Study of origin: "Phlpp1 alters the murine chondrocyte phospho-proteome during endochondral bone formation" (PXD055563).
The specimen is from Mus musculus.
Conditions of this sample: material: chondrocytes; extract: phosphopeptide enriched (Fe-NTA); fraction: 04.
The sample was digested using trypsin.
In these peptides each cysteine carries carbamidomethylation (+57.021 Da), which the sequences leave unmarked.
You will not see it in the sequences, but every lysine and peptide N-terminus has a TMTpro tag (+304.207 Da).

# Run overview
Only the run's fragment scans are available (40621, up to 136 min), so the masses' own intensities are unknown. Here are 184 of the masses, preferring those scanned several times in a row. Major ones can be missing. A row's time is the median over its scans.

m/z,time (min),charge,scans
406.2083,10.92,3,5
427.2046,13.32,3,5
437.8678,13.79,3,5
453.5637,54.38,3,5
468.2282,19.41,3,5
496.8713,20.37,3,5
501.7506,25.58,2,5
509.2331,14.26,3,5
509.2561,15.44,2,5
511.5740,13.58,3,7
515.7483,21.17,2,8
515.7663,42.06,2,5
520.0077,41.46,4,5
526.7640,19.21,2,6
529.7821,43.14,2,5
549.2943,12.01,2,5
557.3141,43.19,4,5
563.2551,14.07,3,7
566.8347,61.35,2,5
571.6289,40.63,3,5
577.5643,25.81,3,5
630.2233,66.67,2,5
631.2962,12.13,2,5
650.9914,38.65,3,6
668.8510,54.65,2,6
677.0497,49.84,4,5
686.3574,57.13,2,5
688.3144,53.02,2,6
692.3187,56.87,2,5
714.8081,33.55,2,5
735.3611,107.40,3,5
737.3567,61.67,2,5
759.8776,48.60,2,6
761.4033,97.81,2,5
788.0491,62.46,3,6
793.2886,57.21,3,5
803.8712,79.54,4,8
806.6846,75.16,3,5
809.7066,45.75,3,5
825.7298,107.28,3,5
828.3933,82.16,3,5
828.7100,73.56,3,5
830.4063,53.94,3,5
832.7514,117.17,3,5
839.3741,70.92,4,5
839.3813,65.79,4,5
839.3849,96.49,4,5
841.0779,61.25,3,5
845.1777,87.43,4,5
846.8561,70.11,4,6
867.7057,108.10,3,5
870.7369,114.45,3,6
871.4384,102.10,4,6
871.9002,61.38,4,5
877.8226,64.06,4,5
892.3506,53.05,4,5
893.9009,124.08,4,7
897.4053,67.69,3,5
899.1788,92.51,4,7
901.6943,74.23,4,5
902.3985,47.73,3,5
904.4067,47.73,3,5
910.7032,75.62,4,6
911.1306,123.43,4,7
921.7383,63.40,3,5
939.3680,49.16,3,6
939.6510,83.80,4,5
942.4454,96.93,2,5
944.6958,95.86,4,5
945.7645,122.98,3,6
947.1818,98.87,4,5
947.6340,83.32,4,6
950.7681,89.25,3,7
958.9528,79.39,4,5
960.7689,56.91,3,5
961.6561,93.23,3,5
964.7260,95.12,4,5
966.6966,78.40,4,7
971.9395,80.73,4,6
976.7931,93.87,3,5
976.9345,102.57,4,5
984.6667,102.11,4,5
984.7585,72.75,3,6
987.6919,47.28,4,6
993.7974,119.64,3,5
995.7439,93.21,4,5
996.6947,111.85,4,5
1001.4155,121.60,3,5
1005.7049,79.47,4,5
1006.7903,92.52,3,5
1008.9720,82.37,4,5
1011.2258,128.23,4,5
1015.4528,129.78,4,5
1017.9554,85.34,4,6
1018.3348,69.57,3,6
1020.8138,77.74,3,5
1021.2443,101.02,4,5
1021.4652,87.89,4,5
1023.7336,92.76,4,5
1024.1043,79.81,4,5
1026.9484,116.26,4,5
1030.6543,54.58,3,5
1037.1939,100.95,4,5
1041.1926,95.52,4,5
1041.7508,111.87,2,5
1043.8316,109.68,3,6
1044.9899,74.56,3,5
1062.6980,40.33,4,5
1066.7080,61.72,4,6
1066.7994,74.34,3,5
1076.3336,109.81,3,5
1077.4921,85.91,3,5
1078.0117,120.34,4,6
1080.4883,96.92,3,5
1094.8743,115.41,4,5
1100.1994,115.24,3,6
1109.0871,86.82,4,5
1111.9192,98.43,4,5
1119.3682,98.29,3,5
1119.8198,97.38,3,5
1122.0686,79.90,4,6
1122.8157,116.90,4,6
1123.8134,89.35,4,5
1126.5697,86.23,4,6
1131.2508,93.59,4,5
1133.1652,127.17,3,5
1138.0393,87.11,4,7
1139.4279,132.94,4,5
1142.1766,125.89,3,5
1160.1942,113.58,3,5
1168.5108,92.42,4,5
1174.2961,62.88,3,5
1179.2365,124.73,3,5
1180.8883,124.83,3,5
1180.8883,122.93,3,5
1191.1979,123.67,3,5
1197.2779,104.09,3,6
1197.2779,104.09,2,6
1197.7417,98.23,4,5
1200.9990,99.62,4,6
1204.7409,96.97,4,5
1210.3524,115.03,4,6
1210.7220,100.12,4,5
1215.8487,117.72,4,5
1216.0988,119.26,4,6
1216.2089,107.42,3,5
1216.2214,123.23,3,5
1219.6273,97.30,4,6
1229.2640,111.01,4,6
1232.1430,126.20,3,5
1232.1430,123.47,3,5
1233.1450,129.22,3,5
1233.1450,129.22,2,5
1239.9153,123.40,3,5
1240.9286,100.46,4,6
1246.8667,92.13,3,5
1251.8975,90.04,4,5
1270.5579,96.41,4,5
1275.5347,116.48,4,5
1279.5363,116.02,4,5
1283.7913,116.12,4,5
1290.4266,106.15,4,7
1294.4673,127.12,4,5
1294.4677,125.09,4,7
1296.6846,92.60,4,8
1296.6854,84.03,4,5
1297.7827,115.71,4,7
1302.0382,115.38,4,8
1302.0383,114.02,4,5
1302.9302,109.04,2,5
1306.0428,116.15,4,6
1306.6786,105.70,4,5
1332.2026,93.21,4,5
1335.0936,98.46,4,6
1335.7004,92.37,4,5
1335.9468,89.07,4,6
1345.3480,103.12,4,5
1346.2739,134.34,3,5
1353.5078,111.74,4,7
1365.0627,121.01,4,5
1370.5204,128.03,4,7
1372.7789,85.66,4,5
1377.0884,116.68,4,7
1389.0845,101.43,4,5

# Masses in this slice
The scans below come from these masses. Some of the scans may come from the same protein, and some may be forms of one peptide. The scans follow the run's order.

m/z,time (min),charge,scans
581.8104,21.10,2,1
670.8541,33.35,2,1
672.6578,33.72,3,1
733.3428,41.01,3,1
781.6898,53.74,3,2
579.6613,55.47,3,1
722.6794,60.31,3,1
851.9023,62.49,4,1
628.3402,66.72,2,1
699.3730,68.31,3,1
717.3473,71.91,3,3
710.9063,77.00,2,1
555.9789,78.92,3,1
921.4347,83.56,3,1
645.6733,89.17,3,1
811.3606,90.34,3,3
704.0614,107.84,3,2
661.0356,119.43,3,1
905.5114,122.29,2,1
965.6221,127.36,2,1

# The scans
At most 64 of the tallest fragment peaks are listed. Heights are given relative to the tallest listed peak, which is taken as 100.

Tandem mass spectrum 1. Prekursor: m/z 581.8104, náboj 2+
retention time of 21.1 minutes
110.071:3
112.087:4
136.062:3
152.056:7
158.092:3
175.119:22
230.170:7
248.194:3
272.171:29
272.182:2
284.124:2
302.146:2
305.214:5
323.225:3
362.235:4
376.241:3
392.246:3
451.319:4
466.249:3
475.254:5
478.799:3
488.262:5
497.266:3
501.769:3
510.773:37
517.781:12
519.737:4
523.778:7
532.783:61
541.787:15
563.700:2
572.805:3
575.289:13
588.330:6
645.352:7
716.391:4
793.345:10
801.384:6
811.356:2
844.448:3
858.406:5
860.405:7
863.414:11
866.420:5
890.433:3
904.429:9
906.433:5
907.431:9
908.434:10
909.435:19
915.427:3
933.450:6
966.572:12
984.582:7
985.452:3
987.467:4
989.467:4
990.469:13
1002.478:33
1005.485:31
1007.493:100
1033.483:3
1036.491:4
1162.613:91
Peptide: GPEGAQGSR
Estimated confidence: probable
Source protein: Collagen alpha-1(II) chain (Col2a1, P28481)
Explained peaks: imm(R-NH3) (112.087), y1-NH3+ (158.092), y1+ (175.119), y3-NH3+ (302.146), intact tag (305.214), b1+ (362.235), precursor-H2O++ (572.805), y6+ (575.289), b3+ (588.330), b4+ (645.352), b5+ (716.391), y8+ (801.384), b6+ (844.448), precursor+ (1162.613)

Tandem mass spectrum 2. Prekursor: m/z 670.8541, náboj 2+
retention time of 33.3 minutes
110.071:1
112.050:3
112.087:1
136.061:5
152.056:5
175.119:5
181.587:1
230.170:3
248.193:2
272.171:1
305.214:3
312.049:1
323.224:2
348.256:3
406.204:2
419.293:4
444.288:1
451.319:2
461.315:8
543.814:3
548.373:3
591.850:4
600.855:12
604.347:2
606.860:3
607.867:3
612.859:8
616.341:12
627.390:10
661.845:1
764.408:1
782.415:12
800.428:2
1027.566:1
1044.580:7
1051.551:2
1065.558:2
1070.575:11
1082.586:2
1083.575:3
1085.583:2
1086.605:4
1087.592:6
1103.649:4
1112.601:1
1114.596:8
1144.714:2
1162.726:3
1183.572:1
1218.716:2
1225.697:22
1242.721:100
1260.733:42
Peptide: RPS[Phospho]PISGSR
Estimated confidence: probable
Source protein: PCF11 cleavage and polyadenylation factor subunit (Pcf11, A0A9S4HM55)
Explained peaks: imm(R-NH3) (112.087), y1+ (175.119), intact tag (305.214), y4+ (406.204), b1+ (461.315), y6+ (616.341), b3-H3PO4+ (627.390), precursor-H2O++ (661.845), y8-H3PO4+ (782.415)

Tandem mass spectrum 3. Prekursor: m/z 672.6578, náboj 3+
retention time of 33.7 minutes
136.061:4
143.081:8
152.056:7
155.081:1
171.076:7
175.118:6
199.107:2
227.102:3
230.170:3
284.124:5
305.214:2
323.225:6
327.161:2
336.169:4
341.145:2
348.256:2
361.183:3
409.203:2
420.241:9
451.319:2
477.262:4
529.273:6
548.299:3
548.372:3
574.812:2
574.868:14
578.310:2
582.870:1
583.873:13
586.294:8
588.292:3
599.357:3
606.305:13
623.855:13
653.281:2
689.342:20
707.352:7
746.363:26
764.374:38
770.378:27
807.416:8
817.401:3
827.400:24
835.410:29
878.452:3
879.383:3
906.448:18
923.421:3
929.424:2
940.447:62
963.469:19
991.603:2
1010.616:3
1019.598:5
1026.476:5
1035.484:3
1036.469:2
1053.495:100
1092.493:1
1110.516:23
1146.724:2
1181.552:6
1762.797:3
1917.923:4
Peptide: DGETGAAGP[Oxidation]P[Oxidation]GPSGPAGER
Estimated confidence: probable
Source protein: Collagen alpha-1(II) chain (Col2a1, P28481)
Explained peaks: internal-AA (143.081), internal-GP (155.081), internal-GP[Oxidation] (171.076), y1+ (175.118), internal-P[Oxidation]P[Oxidation]-CO (199.107), internal-P[Oxidation]P[Oxidation] (227.102), internal-GP[Oxidation]P[Oxidation] (284.124), intact tag (305.214), internal-GP[Oxidation]P[Oxidation]G (341.145), y3+ (361.183), b1+ (420.241), b2+ (477.262), y5+ (529.273), a3+ (578.310), y6+ (586.294), b3-H2O+ (588.292), b3+ (606.305), b4-H2O+ (689.342), b4+ (707.352), b5-H2O+ (746.363), b5+ (764.374), y8+ (770.378), a6+ (807.416), b6-H2O+ (817.401), y9+ (827.400), b6+ (835.410), a7+ (878.452), b7+ (906.448), y10-NH3+ (923.421), y10+ (940.447), b8+ (963.469), y11-H2O+ (1035.484), y11-NH3+ (1036.469), y11+ (1053.495), y12+ (1110.516), y13+ (1181.552)

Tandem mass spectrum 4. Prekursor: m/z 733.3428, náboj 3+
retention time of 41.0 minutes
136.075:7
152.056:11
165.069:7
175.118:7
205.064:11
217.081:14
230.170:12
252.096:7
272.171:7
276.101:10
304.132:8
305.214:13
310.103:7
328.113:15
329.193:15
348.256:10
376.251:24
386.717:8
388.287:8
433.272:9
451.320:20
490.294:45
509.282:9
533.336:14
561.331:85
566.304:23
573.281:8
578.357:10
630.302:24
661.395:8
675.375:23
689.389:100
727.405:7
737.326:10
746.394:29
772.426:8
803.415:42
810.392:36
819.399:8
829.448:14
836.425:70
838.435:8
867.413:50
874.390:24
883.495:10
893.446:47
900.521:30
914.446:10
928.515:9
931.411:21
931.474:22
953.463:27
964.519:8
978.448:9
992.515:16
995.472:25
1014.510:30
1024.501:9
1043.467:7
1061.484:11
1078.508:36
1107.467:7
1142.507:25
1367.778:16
Peptide: unidentified

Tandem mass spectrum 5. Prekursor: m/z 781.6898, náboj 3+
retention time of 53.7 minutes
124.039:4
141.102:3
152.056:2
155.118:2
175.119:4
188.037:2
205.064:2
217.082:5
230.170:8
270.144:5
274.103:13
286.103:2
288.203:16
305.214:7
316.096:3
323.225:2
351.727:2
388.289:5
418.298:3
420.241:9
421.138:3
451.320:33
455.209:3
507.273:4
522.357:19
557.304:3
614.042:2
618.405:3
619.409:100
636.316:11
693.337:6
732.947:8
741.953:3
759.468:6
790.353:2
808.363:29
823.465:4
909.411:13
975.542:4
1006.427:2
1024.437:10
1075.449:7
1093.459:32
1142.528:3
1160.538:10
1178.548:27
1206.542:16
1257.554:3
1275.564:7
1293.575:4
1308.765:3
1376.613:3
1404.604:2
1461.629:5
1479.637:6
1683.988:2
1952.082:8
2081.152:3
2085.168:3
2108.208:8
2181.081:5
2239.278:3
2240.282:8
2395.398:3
Peptide: DSEGDTDS[Phospho]ISEGM[Oxidation]PAK
Estimated confidence: probable
Next best: DSEGDTDSIS[Phospho]EGM[Oxidation]PAK [outside chance]
Source protein: Beta-gamma crystallin domain containing 3 (Crybg3, A0A338P6N4)
Explained peaks (best match): internal-GM[Oxidation] (205.064), internal-SE (217.082), internal-SEG (274.103), intact tag (305.214), b1+ (420.241), internal-SEGM[Oxidation] (421.138), y1+ (451.320), b2+ (507.273), y2+ (522.357), y3+ (619.409), b3+ (636.316), b4+ (693.337), y5-CH4SO+ (759.468), b5-H2O+ (790.353), b5+ (808.363), y5+ (823.465), b6+ (909.411), y7-CH4SO+ (975.542), b7-H2O+ (1006.427), b7+ (1024.437), b8-H3PO4+ (1093.459), b9-H3PO4+ (1206.542), b10-H3PO4+ (1293.575), b12-H3PO4+ (1479.637)

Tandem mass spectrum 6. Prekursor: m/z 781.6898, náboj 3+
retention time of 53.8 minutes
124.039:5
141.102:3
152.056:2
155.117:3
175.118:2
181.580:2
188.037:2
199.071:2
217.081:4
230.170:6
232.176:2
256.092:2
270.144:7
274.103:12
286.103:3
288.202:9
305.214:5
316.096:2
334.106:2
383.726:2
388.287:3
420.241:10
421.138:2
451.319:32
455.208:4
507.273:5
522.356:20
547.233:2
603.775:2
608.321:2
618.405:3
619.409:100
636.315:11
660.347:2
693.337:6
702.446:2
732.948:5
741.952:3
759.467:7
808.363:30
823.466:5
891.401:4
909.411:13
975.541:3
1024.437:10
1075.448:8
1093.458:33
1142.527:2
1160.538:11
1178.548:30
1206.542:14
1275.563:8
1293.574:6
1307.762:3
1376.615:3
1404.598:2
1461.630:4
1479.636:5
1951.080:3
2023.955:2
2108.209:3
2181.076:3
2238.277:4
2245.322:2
Same precursor as scan 5 and at about the same time. The peaks in common include scan 5's b4+, b5+, b6+, b7+, y1+, y2+, y3+ and y5+.
Peptide: DSEGDTDS[Phospho]ISEGM[Oxidation]PAK
Estimated confidence: secure
Source protein: Beta-gamma crystallin domain containing 3 (Crybg3, A0A338P6N4)
Explained peaks: internal-SE-H2O (199.071), internal-SE (217.081), internal-SEG-H2O (256.092), internal-SEG (274.103), intact tag (305.214), internal-EGM[Oxidation]-H2O (316.096), internal-EGM[Oxidation] (334.106), y4++ (383.726), b1+ (420.241), internal-SEGM[Oxidation] (421.138), y1+ (451.319), b2+ (507.273), y2+ (522.356), a3+ (608.321), y3+ (619.409), b3+ (636.315), b4+ (693.337), y4-CH4SO+ (702.446), y5-CH4SO+ (759.467), b5+ (808.363), y5+ (823.466), b6-H2O+ (891.401), b6+ (909.411), y7-CH4SO+ (975.541), b7+ (1024.437), b8-H3PO4+ (1093.458), b9-H3PO4+ (1206.542), b10-H3PO4+ (1293.574), b12-H3PO4+ (1479.636)

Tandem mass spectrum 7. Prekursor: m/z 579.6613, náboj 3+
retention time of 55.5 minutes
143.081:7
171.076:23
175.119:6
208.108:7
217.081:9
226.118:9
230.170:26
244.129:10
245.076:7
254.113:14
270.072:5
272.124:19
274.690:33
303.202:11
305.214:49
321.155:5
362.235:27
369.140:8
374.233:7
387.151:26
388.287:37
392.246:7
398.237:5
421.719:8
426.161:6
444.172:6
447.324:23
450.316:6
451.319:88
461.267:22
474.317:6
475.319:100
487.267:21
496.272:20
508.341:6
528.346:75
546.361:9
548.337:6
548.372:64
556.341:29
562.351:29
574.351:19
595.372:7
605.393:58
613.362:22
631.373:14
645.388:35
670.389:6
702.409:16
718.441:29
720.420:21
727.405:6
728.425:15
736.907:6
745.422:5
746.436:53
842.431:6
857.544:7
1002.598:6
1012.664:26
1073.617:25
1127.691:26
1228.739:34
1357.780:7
Peptide: GLP[Oxidation]GTP[Oxidation]GTDGPK
Estimated confidence: favoured
Source protein: Collagen alpha-1(II) chain (Col2a1, P28481), if the peptide is right
Explained peaks: internal-P[Oxidation]G-CO (143.081), internal-P[Oxidation]G (171.076), internal-TD (217.081), internal-P[Oxidation]GT-H2O (254.113), internal-P[Oxidation]GT (272.124), y2++ (274.690), y3++ (303.202), intact tag (305.214), b1+ (362.235), internal-P[Oxidation]GTD (387.151), internal-P[Oxidation]GTDG (444.172), a2+ (447.324), y1+ (451.319), b2+ (475.319), y7-H2O++ (487.267), y7++ (496.272), y2+ (548.372), y3+ (605.393), b4+ (645.388), y4-H2O+ (702.409), a5+ (718.441), y4+ (720.420), b5-H2O+ (728.425), b5+ (746.436)

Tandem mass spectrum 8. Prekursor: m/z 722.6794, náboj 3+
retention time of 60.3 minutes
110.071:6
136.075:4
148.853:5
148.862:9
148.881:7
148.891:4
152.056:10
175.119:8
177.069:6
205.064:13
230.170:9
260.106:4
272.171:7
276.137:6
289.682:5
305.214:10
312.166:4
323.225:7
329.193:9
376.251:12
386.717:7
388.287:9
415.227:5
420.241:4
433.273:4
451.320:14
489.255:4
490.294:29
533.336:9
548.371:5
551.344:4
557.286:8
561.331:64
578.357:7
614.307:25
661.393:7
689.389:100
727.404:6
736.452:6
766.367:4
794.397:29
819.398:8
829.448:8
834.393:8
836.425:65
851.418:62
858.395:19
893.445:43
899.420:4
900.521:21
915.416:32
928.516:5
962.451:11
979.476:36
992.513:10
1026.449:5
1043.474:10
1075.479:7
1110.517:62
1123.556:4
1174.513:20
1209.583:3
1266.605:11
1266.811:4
Peptide: AGGAQM[Oxidation]GVMQGPM[Oxidation]GPMGPR
Estimated confidence: secure
Source protein: Collagen alpha-1(II) chain (Col2a1, P28481)
Explained peaks: y1+ (175.119), internal-M[Oxidation]G-CO (177.069), internal-M[Oxidation]G (205.064), internal-MQ (260.106), y2+ (272.171), intact tag (305.214), y3-NH3+ (312.166), y3+ (329.193), b1+ (376.251), b2+ (433.273), b3+ (490.294), a4+ (533.336), y5+ (557.286), b4+ (561.331), y6+ (614.307), a5+ (661.393), b5+ (689.389), y8-CH4SO+ (794.397), b6-NH3+ (819.398), b7-CH4SO+ (829.448), b6+ (836.425), y9-CH4SO+ (851.418), y8+ (858.395), b7+ (893.445), y9+ (915.416), b8-CH4SO+ (928.516), y10-CH4SO+ (979.476), b8+ (992.513), y10-NH3+ (1026.449), y10+ (1043.474), y11-CH4SO+ (1110.517), b9+ (1123.556), y11+ (1174.513), y12-CH4SO+ (1209.583), y13-CH4SO+ (1266.605)

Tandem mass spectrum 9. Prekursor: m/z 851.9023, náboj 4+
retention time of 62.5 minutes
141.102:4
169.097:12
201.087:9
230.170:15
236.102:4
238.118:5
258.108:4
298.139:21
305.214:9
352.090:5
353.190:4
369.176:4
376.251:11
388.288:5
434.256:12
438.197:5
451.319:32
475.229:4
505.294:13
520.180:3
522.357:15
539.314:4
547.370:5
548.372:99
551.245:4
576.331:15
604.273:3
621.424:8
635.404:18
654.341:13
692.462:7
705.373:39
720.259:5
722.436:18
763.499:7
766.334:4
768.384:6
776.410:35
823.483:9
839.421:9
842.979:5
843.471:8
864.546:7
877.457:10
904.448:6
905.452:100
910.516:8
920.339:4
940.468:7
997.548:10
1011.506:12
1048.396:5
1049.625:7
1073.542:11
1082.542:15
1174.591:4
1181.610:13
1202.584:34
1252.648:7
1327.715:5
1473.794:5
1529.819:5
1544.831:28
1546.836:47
Peptide: EAAEAEPAEPSS[Phospho]PAAEAEGASASSTSSPK
Estimated confidence: favoured
Next best: EAAEAEPAEPS[Phospho]SPAAEAEGASASSTSSPK [outside chance]; EAAEAEPAEPSSPAAEAEGAS[Phospho]ASSTSSPK [outside chance]
Source protein: Myristoylated alanine-rich C-kinase substrate (Marcks, P26645)
Explained peaks (best match): internal-PA-CO (141.102), internal-PA (169.097), internal-AE (201.087), internal-AEG (258.108), internal-AEP (298.139), intact tag (305.214), internal-PSS[Phospho] (352.090), internal-AEPA (369.176), b1+ (434.256), y1+ (451.319), b2+ (505.294), internal-PSS[Phospho]PA (520.180), y2+ (548.372), b3+ (576.331), y3+ (635.404), b4+ (705.373), y4+ (722.436), b5+ (776.410), y5+ (823.483), a6+ (877.457), b6+ (905.452), y6+ (910.516), y7+ (997.548), b8+ (1073.542), a9+ (1174.591), b9+ (1202.584)

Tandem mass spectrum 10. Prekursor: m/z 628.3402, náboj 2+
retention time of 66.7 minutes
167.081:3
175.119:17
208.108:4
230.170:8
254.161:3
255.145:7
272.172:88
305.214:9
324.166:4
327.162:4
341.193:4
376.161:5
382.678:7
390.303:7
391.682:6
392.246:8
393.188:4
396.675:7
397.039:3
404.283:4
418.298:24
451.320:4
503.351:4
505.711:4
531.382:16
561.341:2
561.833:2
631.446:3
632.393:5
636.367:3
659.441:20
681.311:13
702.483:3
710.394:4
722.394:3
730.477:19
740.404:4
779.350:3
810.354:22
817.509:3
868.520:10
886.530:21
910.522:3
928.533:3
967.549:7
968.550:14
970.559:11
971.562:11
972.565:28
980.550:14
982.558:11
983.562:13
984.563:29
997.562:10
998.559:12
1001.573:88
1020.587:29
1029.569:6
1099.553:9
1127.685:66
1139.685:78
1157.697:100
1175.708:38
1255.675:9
Peptide: LLQASS[Phospho]PR
Estimated confidence: secure
Source protein: TATA box-binding protein-associated factor RNA polymerase I subunit C (Taf1c, Q6PDZ2)
Explained peaks: y1+ (175.119), y2-H2O+ (254.161), y2-NH3+ (255.145), y2+ (272.172), intact tag (305.214), y3-H3PO4+ (341.193), a1+ (390.303), b1+ (418.298), b2+ (531.382), a3+ (631.446), b3+ (659.441), a4+ (702.483), b4+ (730.477), y7-H3PO4+ (740.404), b5+ (817.509), b6-H3PO4+ (886.530), precursor+ (1255.675)

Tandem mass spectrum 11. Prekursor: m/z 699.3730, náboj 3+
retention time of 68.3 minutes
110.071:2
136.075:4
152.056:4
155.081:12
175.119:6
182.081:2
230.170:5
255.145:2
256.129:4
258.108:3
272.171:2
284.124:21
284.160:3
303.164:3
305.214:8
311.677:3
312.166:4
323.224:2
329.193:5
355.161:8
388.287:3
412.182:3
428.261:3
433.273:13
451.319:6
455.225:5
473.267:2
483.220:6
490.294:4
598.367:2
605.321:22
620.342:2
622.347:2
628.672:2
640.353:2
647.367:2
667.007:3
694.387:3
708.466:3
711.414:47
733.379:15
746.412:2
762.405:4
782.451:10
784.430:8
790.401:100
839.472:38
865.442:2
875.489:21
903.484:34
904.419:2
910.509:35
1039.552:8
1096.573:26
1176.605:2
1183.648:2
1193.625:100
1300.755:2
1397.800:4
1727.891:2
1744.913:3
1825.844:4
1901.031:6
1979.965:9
Peptide: QGDQGIPGEAGAP[Oxidation]GLVGPR
Estimated confidence: probable
Source protein: Collagen alpha-1(II) chain (Col2a1, P28481)
Explained peaks: internal-PG (155.081), y1+ (175.119), y2-NH3+ (255.145), internal-GEA (258.108), y2+ (272.171), internal-PGE (284.124), internal-P[Oxidation]GL (284.160), intact tag (305.214), y3-NH3+ (312.166), y3+ (329.193), internal-PGEA (355.161), internal-PGEAG (412.182), y4+ (428.261), b1+ (433.273), b2-NH3+ (473.267), internal-PGEAGA (483.220), b2+ (490.294), y6+ (598.367), b3+ (605.321), y7-NH3+ (694.387), y7+ (711.414), b4+ (733.379), a5+ (762.405), y8+ (782.451), b5+ (790.401), y9+ (839.472), a6+ (875.489), b6+ (903.484), y10+ (910.509), y11+ (1039.552), y12+ (1096.573), y13-NH3+ (1176.605), y13+ (1193.625)

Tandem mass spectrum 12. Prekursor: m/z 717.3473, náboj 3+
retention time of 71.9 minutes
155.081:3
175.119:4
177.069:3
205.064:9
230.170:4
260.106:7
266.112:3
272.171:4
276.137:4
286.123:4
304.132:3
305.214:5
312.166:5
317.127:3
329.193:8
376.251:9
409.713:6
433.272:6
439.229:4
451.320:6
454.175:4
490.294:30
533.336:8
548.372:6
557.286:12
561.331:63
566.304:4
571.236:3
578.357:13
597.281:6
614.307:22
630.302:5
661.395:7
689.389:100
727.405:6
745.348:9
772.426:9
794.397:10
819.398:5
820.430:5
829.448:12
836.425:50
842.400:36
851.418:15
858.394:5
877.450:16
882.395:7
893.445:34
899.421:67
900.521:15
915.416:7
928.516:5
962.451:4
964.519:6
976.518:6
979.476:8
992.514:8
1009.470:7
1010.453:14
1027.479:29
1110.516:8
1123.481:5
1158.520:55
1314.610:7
Compared with scan 8, this peptide measures about 16.00 Da lighter. The peaks in common include that scan's b6+, b7+, b8+, y1+, y2+, y3+, y5+ and y6+. Shifted by that mass: that scan's y8+ to 842.400, y9+ to 899.421, y10+ to 1027.479, y11+ to 1158.520.
Peptide: AGGAQM[Oxidation]GVMQGPMGPMGPR
Estimated confidence: secure
Source protein: Collagen alpha-1(II) chain (Col2a1, P28481)
Explained peaks: internal-GP (155.081), y1+ (175.119), internal-M[Oxidation]G-CO (177.069), internal-M[Oxidation]G (205.064), internal-MQ (260.106), y2+ (272.171), internal-GPM (286.123), internal-M[Oxidation]GV (304.132), intact tag (305.214), y3-NH3+ (312.166), internal-MQG (317.127), y3+ (329.193), b1+ (376.251), b2+ (433.272), b3+ (490.294), a4+ (533.336), y5+ (557.286), b4+ (561.331), internal-PMGPMG (571.236), y6-NH3+ (597.281), y6+ (614.307), a5+ (661.395), b5+ (689.389), y7+ (745.348), b6-CH4SO+ (772.426), b6-NH3+ (819.398), b7-CH4SO+ (829.448), b6+ (836.425), y8+ (842.400), y9-NH3+ (882.395), b7+ (893.445), y9+ (899.421), b8-CH4SO+ (928.516), a8+ (964.519), b8+ (992.514), y10-NH3+ (1010.453), y10+ (1027.479), y11+ (1158.520), y13+ (1314.610)

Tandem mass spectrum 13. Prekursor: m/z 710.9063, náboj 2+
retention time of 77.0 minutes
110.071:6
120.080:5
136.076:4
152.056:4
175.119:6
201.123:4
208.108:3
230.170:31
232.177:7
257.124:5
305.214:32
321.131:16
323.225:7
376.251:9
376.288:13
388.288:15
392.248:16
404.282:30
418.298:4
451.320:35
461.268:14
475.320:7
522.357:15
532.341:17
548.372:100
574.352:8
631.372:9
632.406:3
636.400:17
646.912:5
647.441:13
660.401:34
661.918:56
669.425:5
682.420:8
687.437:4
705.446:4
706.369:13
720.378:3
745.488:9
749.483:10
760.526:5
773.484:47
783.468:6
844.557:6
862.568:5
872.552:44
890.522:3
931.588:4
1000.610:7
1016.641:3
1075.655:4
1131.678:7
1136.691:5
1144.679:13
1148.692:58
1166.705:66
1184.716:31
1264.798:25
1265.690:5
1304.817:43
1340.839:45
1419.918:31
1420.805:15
Peptide: SS[Phospho]LLNAK
Estimated confidence: uncertain
Next best: SS[Phospho]ILNAK [outside chance]
Source protein: Rap guanine nucleotide exchange factor (GEF) 6 (Rapgef6, Q5NCJ1)
Explained peaks (best match): intact tag (305.214), b1+ (392.248), y1+ (451.320), b2-H3PO4+ (461.268), y2+ (522.357), b3-H3PO4+ (574.352), y3+ (636.400), precursor-H3PO4++ (661.918), b4-H3PO4+ (687.437), y4+ (749.483), y5+ (862.568), y6-H3PO4+ (931.588), precursor+ (1420.805)
Probably mixed in: VQQLVPK, charge 2, m/z 710.46; its peaks: b2+ (532.341), y2+ (548.372), y3+ (647.441), b3+ (660.401), y4+ (760.526), b4+ (773.484), b5+ (872.552), y6+ (1016.641)

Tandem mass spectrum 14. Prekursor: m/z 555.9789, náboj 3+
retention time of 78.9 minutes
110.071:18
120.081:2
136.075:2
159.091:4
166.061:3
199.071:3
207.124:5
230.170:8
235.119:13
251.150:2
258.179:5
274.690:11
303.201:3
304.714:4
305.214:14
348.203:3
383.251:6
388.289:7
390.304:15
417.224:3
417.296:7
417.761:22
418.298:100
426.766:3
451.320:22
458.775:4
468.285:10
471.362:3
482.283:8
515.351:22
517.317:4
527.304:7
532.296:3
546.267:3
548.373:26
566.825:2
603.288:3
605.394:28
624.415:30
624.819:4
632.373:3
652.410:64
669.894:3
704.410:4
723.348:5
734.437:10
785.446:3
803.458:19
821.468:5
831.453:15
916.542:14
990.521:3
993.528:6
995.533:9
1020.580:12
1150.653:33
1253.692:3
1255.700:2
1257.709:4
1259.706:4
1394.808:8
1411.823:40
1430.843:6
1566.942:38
Peptide: IPHLS[Phospho]EGPK
Estimated confidence: secure
Source protein: Acyl-CoA-binding domain-containing protein 5 (Acbd5, Q5XG73)
Explained peaks: imm(H) (110.071), internal-PH-CO (207.124), internal-PH (235.119), internal-HL (251.150), y2++ (274.690), y3++ (303.201), intact tag (305.214), internal-PHL (348.203), b4++ (383.251), a1+ (390.304), b5-H3PO4++ (417.761), b1+ (418.298), y1+ (451.320), y6-H3PO4++ (458.775), b6-H3PO4++ (482.283), b2+ (515.351), y7-H3PO4++ (527.304), y2+ (548.373), y3+ (605.394), a3+ (624.415), y8++ (624.819), b3+ (652.410), y4+ (734.437), y5-H3PO4+ (803.458), y6-H3PO4+ (916.542), b7-H3PO4+ (1020.580), y8-H3PO4+ (1150.653)

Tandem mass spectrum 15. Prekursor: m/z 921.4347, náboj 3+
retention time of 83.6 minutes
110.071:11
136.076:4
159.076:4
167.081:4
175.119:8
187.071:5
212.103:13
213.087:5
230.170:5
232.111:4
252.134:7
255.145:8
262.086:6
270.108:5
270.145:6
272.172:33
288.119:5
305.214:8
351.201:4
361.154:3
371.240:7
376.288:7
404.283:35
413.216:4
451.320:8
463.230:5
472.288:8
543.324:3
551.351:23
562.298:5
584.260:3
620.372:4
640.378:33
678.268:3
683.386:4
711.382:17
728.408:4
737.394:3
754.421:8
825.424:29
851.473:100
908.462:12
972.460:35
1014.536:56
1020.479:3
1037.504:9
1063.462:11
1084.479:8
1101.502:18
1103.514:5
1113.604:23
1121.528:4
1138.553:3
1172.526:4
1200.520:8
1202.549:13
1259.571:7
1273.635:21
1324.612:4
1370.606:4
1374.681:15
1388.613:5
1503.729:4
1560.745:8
Peptide: VFCNM[Oxidation]ETGETCVYPNPATVPR
Estimated confidence: secure
Source protein: Collagen alpha-1(II) chain (Col2a1, P28481)
Explained peaks: imm(Y) (136.076), internal-TG (159.076), y1+ (175.119), internal-GE (187.071), internal-PN (212.103), internal-PAT-H2O (252.134), y2-NH3+ (255.145), internal-NM[Oxidation] (262.086), internal-ETG-H2O (270.108), internal-PAT (270.145), y2+ (272.172), internal-ETG (288.119), intact tag (305.214), internal-TCV (361.154), y3+ (371.240), a1+ (376.288), b1+ (404.283), y4+ (472.288), y5+ (543.324), b2+ (551.351), y6+ (640.378), a3+ (683.386), b3+ (711.382), y7-NH3+ (737.394), y7+ (754.421), b4+ (825.424), y8+ (851.473), b5-CH4SO+ (908.462), b5+ (972.460), y9+ (1014.536), b6-CH4SO+ (1037.504), b6-NH3+ (1084.479), b6+ (1101.502), y10+ (1113.604), b7-CH4SO+ (1138.553), b7+ (1202.549), b8+ (1259.571), y11+ (1273.635), b9-CH4SO+ (1324.612), b9-H2O+ (1370.606), y12+ (1374.681), b9+ (1388.613), y13+ (1503.729), y14+ (1560.745)

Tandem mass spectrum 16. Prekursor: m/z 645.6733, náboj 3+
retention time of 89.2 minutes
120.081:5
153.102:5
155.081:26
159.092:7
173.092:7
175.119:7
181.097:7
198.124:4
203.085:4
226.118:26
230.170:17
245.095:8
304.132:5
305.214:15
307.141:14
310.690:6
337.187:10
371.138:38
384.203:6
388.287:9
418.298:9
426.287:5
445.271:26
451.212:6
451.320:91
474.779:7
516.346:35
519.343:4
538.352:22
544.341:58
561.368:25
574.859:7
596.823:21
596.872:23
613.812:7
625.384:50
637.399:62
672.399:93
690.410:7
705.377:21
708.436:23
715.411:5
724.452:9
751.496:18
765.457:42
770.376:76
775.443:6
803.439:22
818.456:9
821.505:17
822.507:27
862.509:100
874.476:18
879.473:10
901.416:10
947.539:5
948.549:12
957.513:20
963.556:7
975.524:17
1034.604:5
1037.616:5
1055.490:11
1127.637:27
Peptide: AS[Phospho]VQMATPGAWK
Estimated confidence: secure
Source protein: Supervillin (Svil, Q8K4L3)
Explained peaks: internal-PG (155.081), imm(W) (159.092), internal-AT (173.092), internal-MA (203.085), internal-PGA (226.118), internal-MAT (304.132), intact tag (305.214), y2-NH3++ (310.690), b2-H3PO4+ (445.271), y1+ (451.320), b3-H3PO4+ (544.341), y2+ (637.399), b4-H3PO4+ (672.399), y3+ (708.436), y4+ (765.457), b4+ (770.376), b5-H3PO4+ (803.439), y5+ (862.509), b6-H3PO4+ (874.476), b5+ (901.416), y6+ (963.556), b7-H3PO4+ (975.524), b7-H2O+ (1055.490)

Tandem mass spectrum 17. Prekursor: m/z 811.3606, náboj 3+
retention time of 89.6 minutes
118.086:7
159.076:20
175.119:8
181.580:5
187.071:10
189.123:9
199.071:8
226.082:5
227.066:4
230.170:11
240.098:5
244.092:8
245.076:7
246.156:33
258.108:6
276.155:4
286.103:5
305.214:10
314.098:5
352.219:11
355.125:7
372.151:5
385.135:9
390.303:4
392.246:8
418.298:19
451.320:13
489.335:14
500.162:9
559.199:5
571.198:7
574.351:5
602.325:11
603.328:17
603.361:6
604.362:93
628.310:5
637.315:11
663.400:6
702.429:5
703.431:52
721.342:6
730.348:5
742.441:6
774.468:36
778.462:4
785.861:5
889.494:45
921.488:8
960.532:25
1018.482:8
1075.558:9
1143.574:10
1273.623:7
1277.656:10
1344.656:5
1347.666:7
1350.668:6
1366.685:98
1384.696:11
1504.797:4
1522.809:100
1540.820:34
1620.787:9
Peptide: LADVADADS[Phospho]EADENEQVSAV
Estimated confidence: secure
Source protein: Rap guanine nucleotide exchange factor (GEF) 6 (Rapgef6, Q5NCJ1)
Explained peaks: y1+ (118.086), y2+ (189.123), internal-ADA (258.108), y3+ (276.155), intact tag (305.214), internal-NEQ (372.151), a1+ (390.303), b1+ (418.298), b2+ (489.335), b3+ (604.362), b4+ (703.431), b5+ (774.468), b6+ (889.494), b7+ (960.532), b8+ (1075.558), b10-H3PO4+ (1273.623), b11-H3PO4+ (1344.656)

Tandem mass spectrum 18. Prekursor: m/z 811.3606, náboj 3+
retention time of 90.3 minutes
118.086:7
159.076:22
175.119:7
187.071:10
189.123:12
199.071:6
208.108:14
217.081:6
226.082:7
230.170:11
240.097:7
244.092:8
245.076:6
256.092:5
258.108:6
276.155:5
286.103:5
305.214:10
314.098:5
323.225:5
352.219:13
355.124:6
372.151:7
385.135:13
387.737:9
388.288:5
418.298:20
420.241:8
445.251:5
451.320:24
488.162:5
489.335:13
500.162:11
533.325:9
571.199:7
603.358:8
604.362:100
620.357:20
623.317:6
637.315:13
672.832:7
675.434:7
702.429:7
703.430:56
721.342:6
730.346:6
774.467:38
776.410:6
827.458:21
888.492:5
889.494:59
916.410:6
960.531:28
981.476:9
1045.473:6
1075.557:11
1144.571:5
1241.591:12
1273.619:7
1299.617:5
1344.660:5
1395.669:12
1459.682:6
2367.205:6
Same precursor as scan 17. The peaks in common include scan 17's b4+, b5+, b6+, b7+, b8+, y1+, y2+ and y3+.
Peptide: LADVADADS[Phospho]EADENEQVSAV
Estimated confidence: secure
Source protein: Rap guanine nucleotide exchange factor (GEF) 6 (Rapgef6, Q5NCJ1)
Explained peaks: y1+ (118.086), internal-SA (159.076), internal-AD (187.071), y2+ (189.123), internal-DE-CO (217.081), internal-EN-H2O (226.082), internal-EQ-H2O (240.097), internal-EN (244.092), internal-DE (245.076), internal-EQ (258.108), y3+ (276.155), intact tag (305.214), internal-NEQ (372.151), b1+ (418.298), internal-DENE (488.162), b2+ (489.335), b3+ (604.362), a4+ (675.434), b4+ (703.430), b5+ (774.467), b6+ (889.494), b7+ (960.531), b8+ (1075.557), b9-H3PO4+ (1144.571), b10-H3PO4+ (1273.619), b11-H3PO4+ (1344.660), b12-H3PO4+ (1459.682)

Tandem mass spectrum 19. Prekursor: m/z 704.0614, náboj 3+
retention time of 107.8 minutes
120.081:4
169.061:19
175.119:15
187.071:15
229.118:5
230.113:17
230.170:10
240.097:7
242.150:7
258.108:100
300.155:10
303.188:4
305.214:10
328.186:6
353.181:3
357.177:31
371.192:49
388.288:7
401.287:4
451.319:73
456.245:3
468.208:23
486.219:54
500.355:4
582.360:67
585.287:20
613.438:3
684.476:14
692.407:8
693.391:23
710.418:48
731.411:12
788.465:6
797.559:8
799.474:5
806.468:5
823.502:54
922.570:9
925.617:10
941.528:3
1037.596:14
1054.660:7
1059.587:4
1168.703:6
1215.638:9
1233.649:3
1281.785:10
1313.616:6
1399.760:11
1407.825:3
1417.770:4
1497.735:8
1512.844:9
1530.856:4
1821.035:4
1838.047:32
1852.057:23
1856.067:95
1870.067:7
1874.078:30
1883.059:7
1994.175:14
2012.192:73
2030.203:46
Peptide: GSRGS[Phospho]LNEQIALVLIR
Estimated confidence: probable
Source protein: Acyl-CoA-binding domain-containing protein 5 (Acbd5, Q5XG73)
Explained peaks: y1+ (175.119), b3++ (303.188), intact tag (305.214), y3+ (401.287), y4+ (500.355), y5+ (613.438), y6+ (684.476), b5-H3PO4+ (731.411), y7+ (797.559), y8+ (925.617), y9+ (1054.660), y10+ (1168.703), b9-H3PO4+ (1215.638), y11+ (1281.785), b9+ (1313.616), b11-H3PO4+ (1399.760), y13-H3PO4+ (1407.825), b11+ (1497.735), b12-H3PO4+ (1512.844)

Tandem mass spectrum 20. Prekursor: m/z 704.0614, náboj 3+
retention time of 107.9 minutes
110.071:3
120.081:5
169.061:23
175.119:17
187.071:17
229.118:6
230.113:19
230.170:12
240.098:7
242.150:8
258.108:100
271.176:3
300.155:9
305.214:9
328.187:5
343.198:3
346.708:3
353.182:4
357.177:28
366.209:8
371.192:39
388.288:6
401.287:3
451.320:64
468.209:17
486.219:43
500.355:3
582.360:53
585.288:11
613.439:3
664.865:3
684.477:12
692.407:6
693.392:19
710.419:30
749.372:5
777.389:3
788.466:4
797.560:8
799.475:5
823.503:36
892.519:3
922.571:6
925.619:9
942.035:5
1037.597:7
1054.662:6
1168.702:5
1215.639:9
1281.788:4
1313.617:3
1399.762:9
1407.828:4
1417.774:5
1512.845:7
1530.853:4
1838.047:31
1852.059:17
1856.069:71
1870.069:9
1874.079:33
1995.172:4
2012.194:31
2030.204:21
Same precursor as scan 19 and at about the same time. Recurring here: scan 19's y4+, y5+, y6+, y7+, y8+, y9+, y10+ and y11+.
Peptide: GSRGS[Phospho]LNEQIALVLIR
Estimated confidence: probable
Next best: GS[Phospho]RGSLNEQIALVLIR [outside chance]
Source protein: Acyl-CoA-binding domain-containing protein 5 (Acbd5, Q5XG73)
Explained peaks (best match): y1+ (175.119), y2-NH3+ (271.176), intact tag (305.214), b5-H3PO4++ (366.209), y3+ (401.287), y4+ (500.355), y5+ (613.439), b10-H3PO4++ (664.865), y6+ (684.477), b11++ (749.372), y7+ (797.560), y8+ (925.619), y9+ (1054.662), y10+ (1168.702), b9-H3PO4+ (1215.639), y11+ (1281.788), b9+ (1313.617), b11-H3PO4+ (1399.762), y13-H3PO4+ (1407.828), b12-H3PO4+ (1512.845)

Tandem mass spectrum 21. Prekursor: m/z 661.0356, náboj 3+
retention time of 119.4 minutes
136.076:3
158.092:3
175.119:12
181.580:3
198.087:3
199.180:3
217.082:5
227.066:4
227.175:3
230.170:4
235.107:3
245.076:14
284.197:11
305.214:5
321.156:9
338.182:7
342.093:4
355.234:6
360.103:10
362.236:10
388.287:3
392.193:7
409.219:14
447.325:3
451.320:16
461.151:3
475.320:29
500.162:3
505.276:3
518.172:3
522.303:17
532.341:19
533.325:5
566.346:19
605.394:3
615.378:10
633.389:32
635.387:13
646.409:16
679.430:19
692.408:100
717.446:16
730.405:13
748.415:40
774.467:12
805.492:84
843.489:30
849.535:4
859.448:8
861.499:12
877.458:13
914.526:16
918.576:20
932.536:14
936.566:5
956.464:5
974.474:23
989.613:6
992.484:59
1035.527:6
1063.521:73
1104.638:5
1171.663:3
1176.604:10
Peptide: GLGTDEDAIIGILAYR
Estimated confidence: secure
Source protein: Annexin A4 (Anxa4, P97429)
Explained peaks: imm(Y) (136.076), y1-NH3+ (158.092), y1+ (175.119), internal-II-CO (199.180), internal-TD (217.082), internal-DE-H2O (227.066), internal-II (227.175), internal-AY (235.107), internal-DE (245.076), internal-IIG (284.197), intact tag (305.214), y2-NH3+ (321.156), y2+ (338.182), internal-DED-H2O (342.093), internal-AIIG (355.234), internal-DED (360.103), b1+ (362.236), y3-NH3+ (392.193), y3+ (409.219), a2+ (447.325), internal-TDED (461.151), b2+ (475.320), y4-NH3+ (505.276), y4+ (522.303), b3+ (532.341), a4+ (605.394), b4-H2O+ (615.378), b4+ (633.389), y5+ (635.387), y6+ (692.408), b5-H2O+ (730.405), b5+ (748.415), y7+ (805.492), b6-H2O+ (859.448), b6+ (877.458), y8+ (918.576), b7-H2O+ (974.474), y9+ (989.613), b7+ (992.484), a8+ (1035.527), b8+ (1063.521), y10+ (1104.638), b9+ (1176.604)

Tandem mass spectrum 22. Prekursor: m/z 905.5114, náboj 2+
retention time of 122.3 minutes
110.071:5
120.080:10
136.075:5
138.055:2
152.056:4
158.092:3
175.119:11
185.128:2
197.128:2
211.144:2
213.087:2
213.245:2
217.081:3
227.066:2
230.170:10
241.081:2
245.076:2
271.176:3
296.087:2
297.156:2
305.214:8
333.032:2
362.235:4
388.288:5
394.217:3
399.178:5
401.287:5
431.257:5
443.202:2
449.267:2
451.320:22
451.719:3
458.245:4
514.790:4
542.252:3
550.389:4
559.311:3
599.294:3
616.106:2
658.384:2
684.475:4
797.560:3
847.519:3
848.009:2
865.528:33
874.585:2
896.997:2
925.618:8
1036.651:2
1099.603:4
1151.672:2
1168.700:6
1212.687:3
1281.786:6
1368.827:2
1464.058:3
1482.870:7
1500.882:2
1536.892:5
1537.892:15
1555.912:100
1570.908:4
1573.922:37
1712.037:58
Compared with scan 19, this peptide measures about 300.15 Da lighter. The peaks in common include that scan's y1+, y3+, y6+, y7+, y8+, y10+ and y11+.
Peptide: GS[Phospho]LNEQIALVLIR
Estimated confidence: secure
Source protein: Acyl-CoA-binding domain-containing protein 5 (Acbd5, Q5XG73)
Explained peaks: y1-NH3+ (158.092), y1+ (175.119), y2-NH3+ (271.176), intact tag (305.214), b1+ (362.235), y3+ (401.287), b2-H3PO4+ (431.257), b4-H3PO4+ (658.384), y6+ (684.475), y7+ (797.560), precursor-NH3++ (896.997), y8+ (925.618), y9-H2O+ (1036.651), b8-H3PO4+ (1099.603), y10-NH3+ (1151.672), y10+ (1168.700), b9-H3PO4+ (1212.687), y11+ (1281.786)

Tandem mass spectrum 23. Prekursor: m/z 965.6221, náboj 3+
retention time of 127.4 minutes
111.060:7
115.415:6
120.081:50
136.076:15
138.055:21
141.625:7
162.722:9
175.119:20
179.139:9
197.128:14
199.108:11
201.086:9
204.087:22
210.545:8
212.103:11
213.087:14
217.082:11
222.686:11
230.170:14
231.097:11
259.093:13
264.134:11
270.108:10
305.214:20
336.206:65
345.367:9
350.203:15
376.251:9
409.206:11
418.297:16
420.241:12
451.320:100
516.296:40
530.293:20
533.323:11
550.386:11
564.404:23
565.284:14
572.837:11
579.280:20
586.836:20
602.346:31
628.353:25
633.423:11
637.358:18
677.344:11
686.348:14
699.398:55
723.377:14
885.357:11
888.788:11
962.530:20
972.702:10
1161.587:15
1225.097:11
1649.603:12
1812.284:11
Peptide: unknown

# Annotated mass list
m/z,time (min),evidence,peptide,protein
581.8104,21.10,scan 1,GPEGAQGSR,Col2a1
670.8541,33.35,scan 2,RPS[Phospho]PISGSR,Pcf11
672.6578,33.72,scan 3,DGETGAAGP[Oxidation]P[Oxidation]GPSGPAGER,Col2a1
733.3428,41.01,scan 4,no label,-
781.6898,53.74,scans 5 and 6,DSEGDTDS[Phospho]ISEGM[Oxidation]PAK,Crybg3
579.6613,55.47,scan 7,GLP[Oxidation]GTP[Oxidation]GTDGPK (uncertain),"Col2a1, if the peptide is right"
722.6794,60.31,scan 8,AGGAQM[Oxidation]GVMQGPM[Oxidation]GPMGPR,Col2a1
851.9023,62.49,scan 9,EAAEAEPAEPSS[Phospho]PAAEAEGASASSTSSPK (site uncertain),Marcks
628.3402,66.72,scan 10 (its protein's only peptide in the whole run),LLQASS[Phospho]PR,Taf1c (rests on one peptide)
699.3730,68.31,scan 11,QGDQGIPGEAGAP[Oxidation]GLVGPR,Col2a1
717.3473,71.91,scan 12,AGGAQM[Oxidation]GVMQGPMGPMGPR,Col2a1
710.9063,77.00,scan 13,SS[Phospho]LLNAK (I or L uncertain),Rapgef6
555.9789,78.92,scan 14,IPHLS[Phospho]EGPK,Acbd5
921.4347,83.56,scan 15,VFCNM[Oxidation]ETGETCVYPNPATVPR,Col2a1
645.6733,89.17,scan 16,AS[Phospho]VQMATPGAWK,Svil
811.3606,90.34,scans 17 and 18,LADVADADS[Phospho]EADENEQVSAV,Rapgef6
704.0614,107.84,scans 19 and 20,GSRGS[Phospho]LNEQIALVLIR,Acbd5
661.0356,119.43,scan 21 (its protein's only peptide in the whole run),GLGTDEDAIIGILAYR,Anxa4 (rests on one peptide)
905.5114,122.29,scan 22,GS[Phospho]LNEQIALVLIR,Acbd5
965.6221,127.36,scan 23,no label,-

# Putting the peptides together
- Scans 1, 3, 8, 11, 12 and 15: 5 peptides of Collagen alpha-1(II) chain (Col2a1, P28481). These scans cover residues 191-209, 384-392, 635-653, 680-698 and 1313-1333 of its 1487 residues. Scan 7 may belong here too.
- Scans 13, 17 and 18: 2 peptides of Rap guanine nucleotide exchange factor (GEF) 6 (Rapgef6, Q5NCJ1). These scans cover residues 1101-1107 and 1590-1609 of its 1609 residues.
- Scans 14, 19, 20 and 22: 3 peptides of Acyl-CoA-binding domain-containing protein 5 (Acbd5, Q5XG73). These scans cover residues 391-399 and 417-432 of its 508 residues.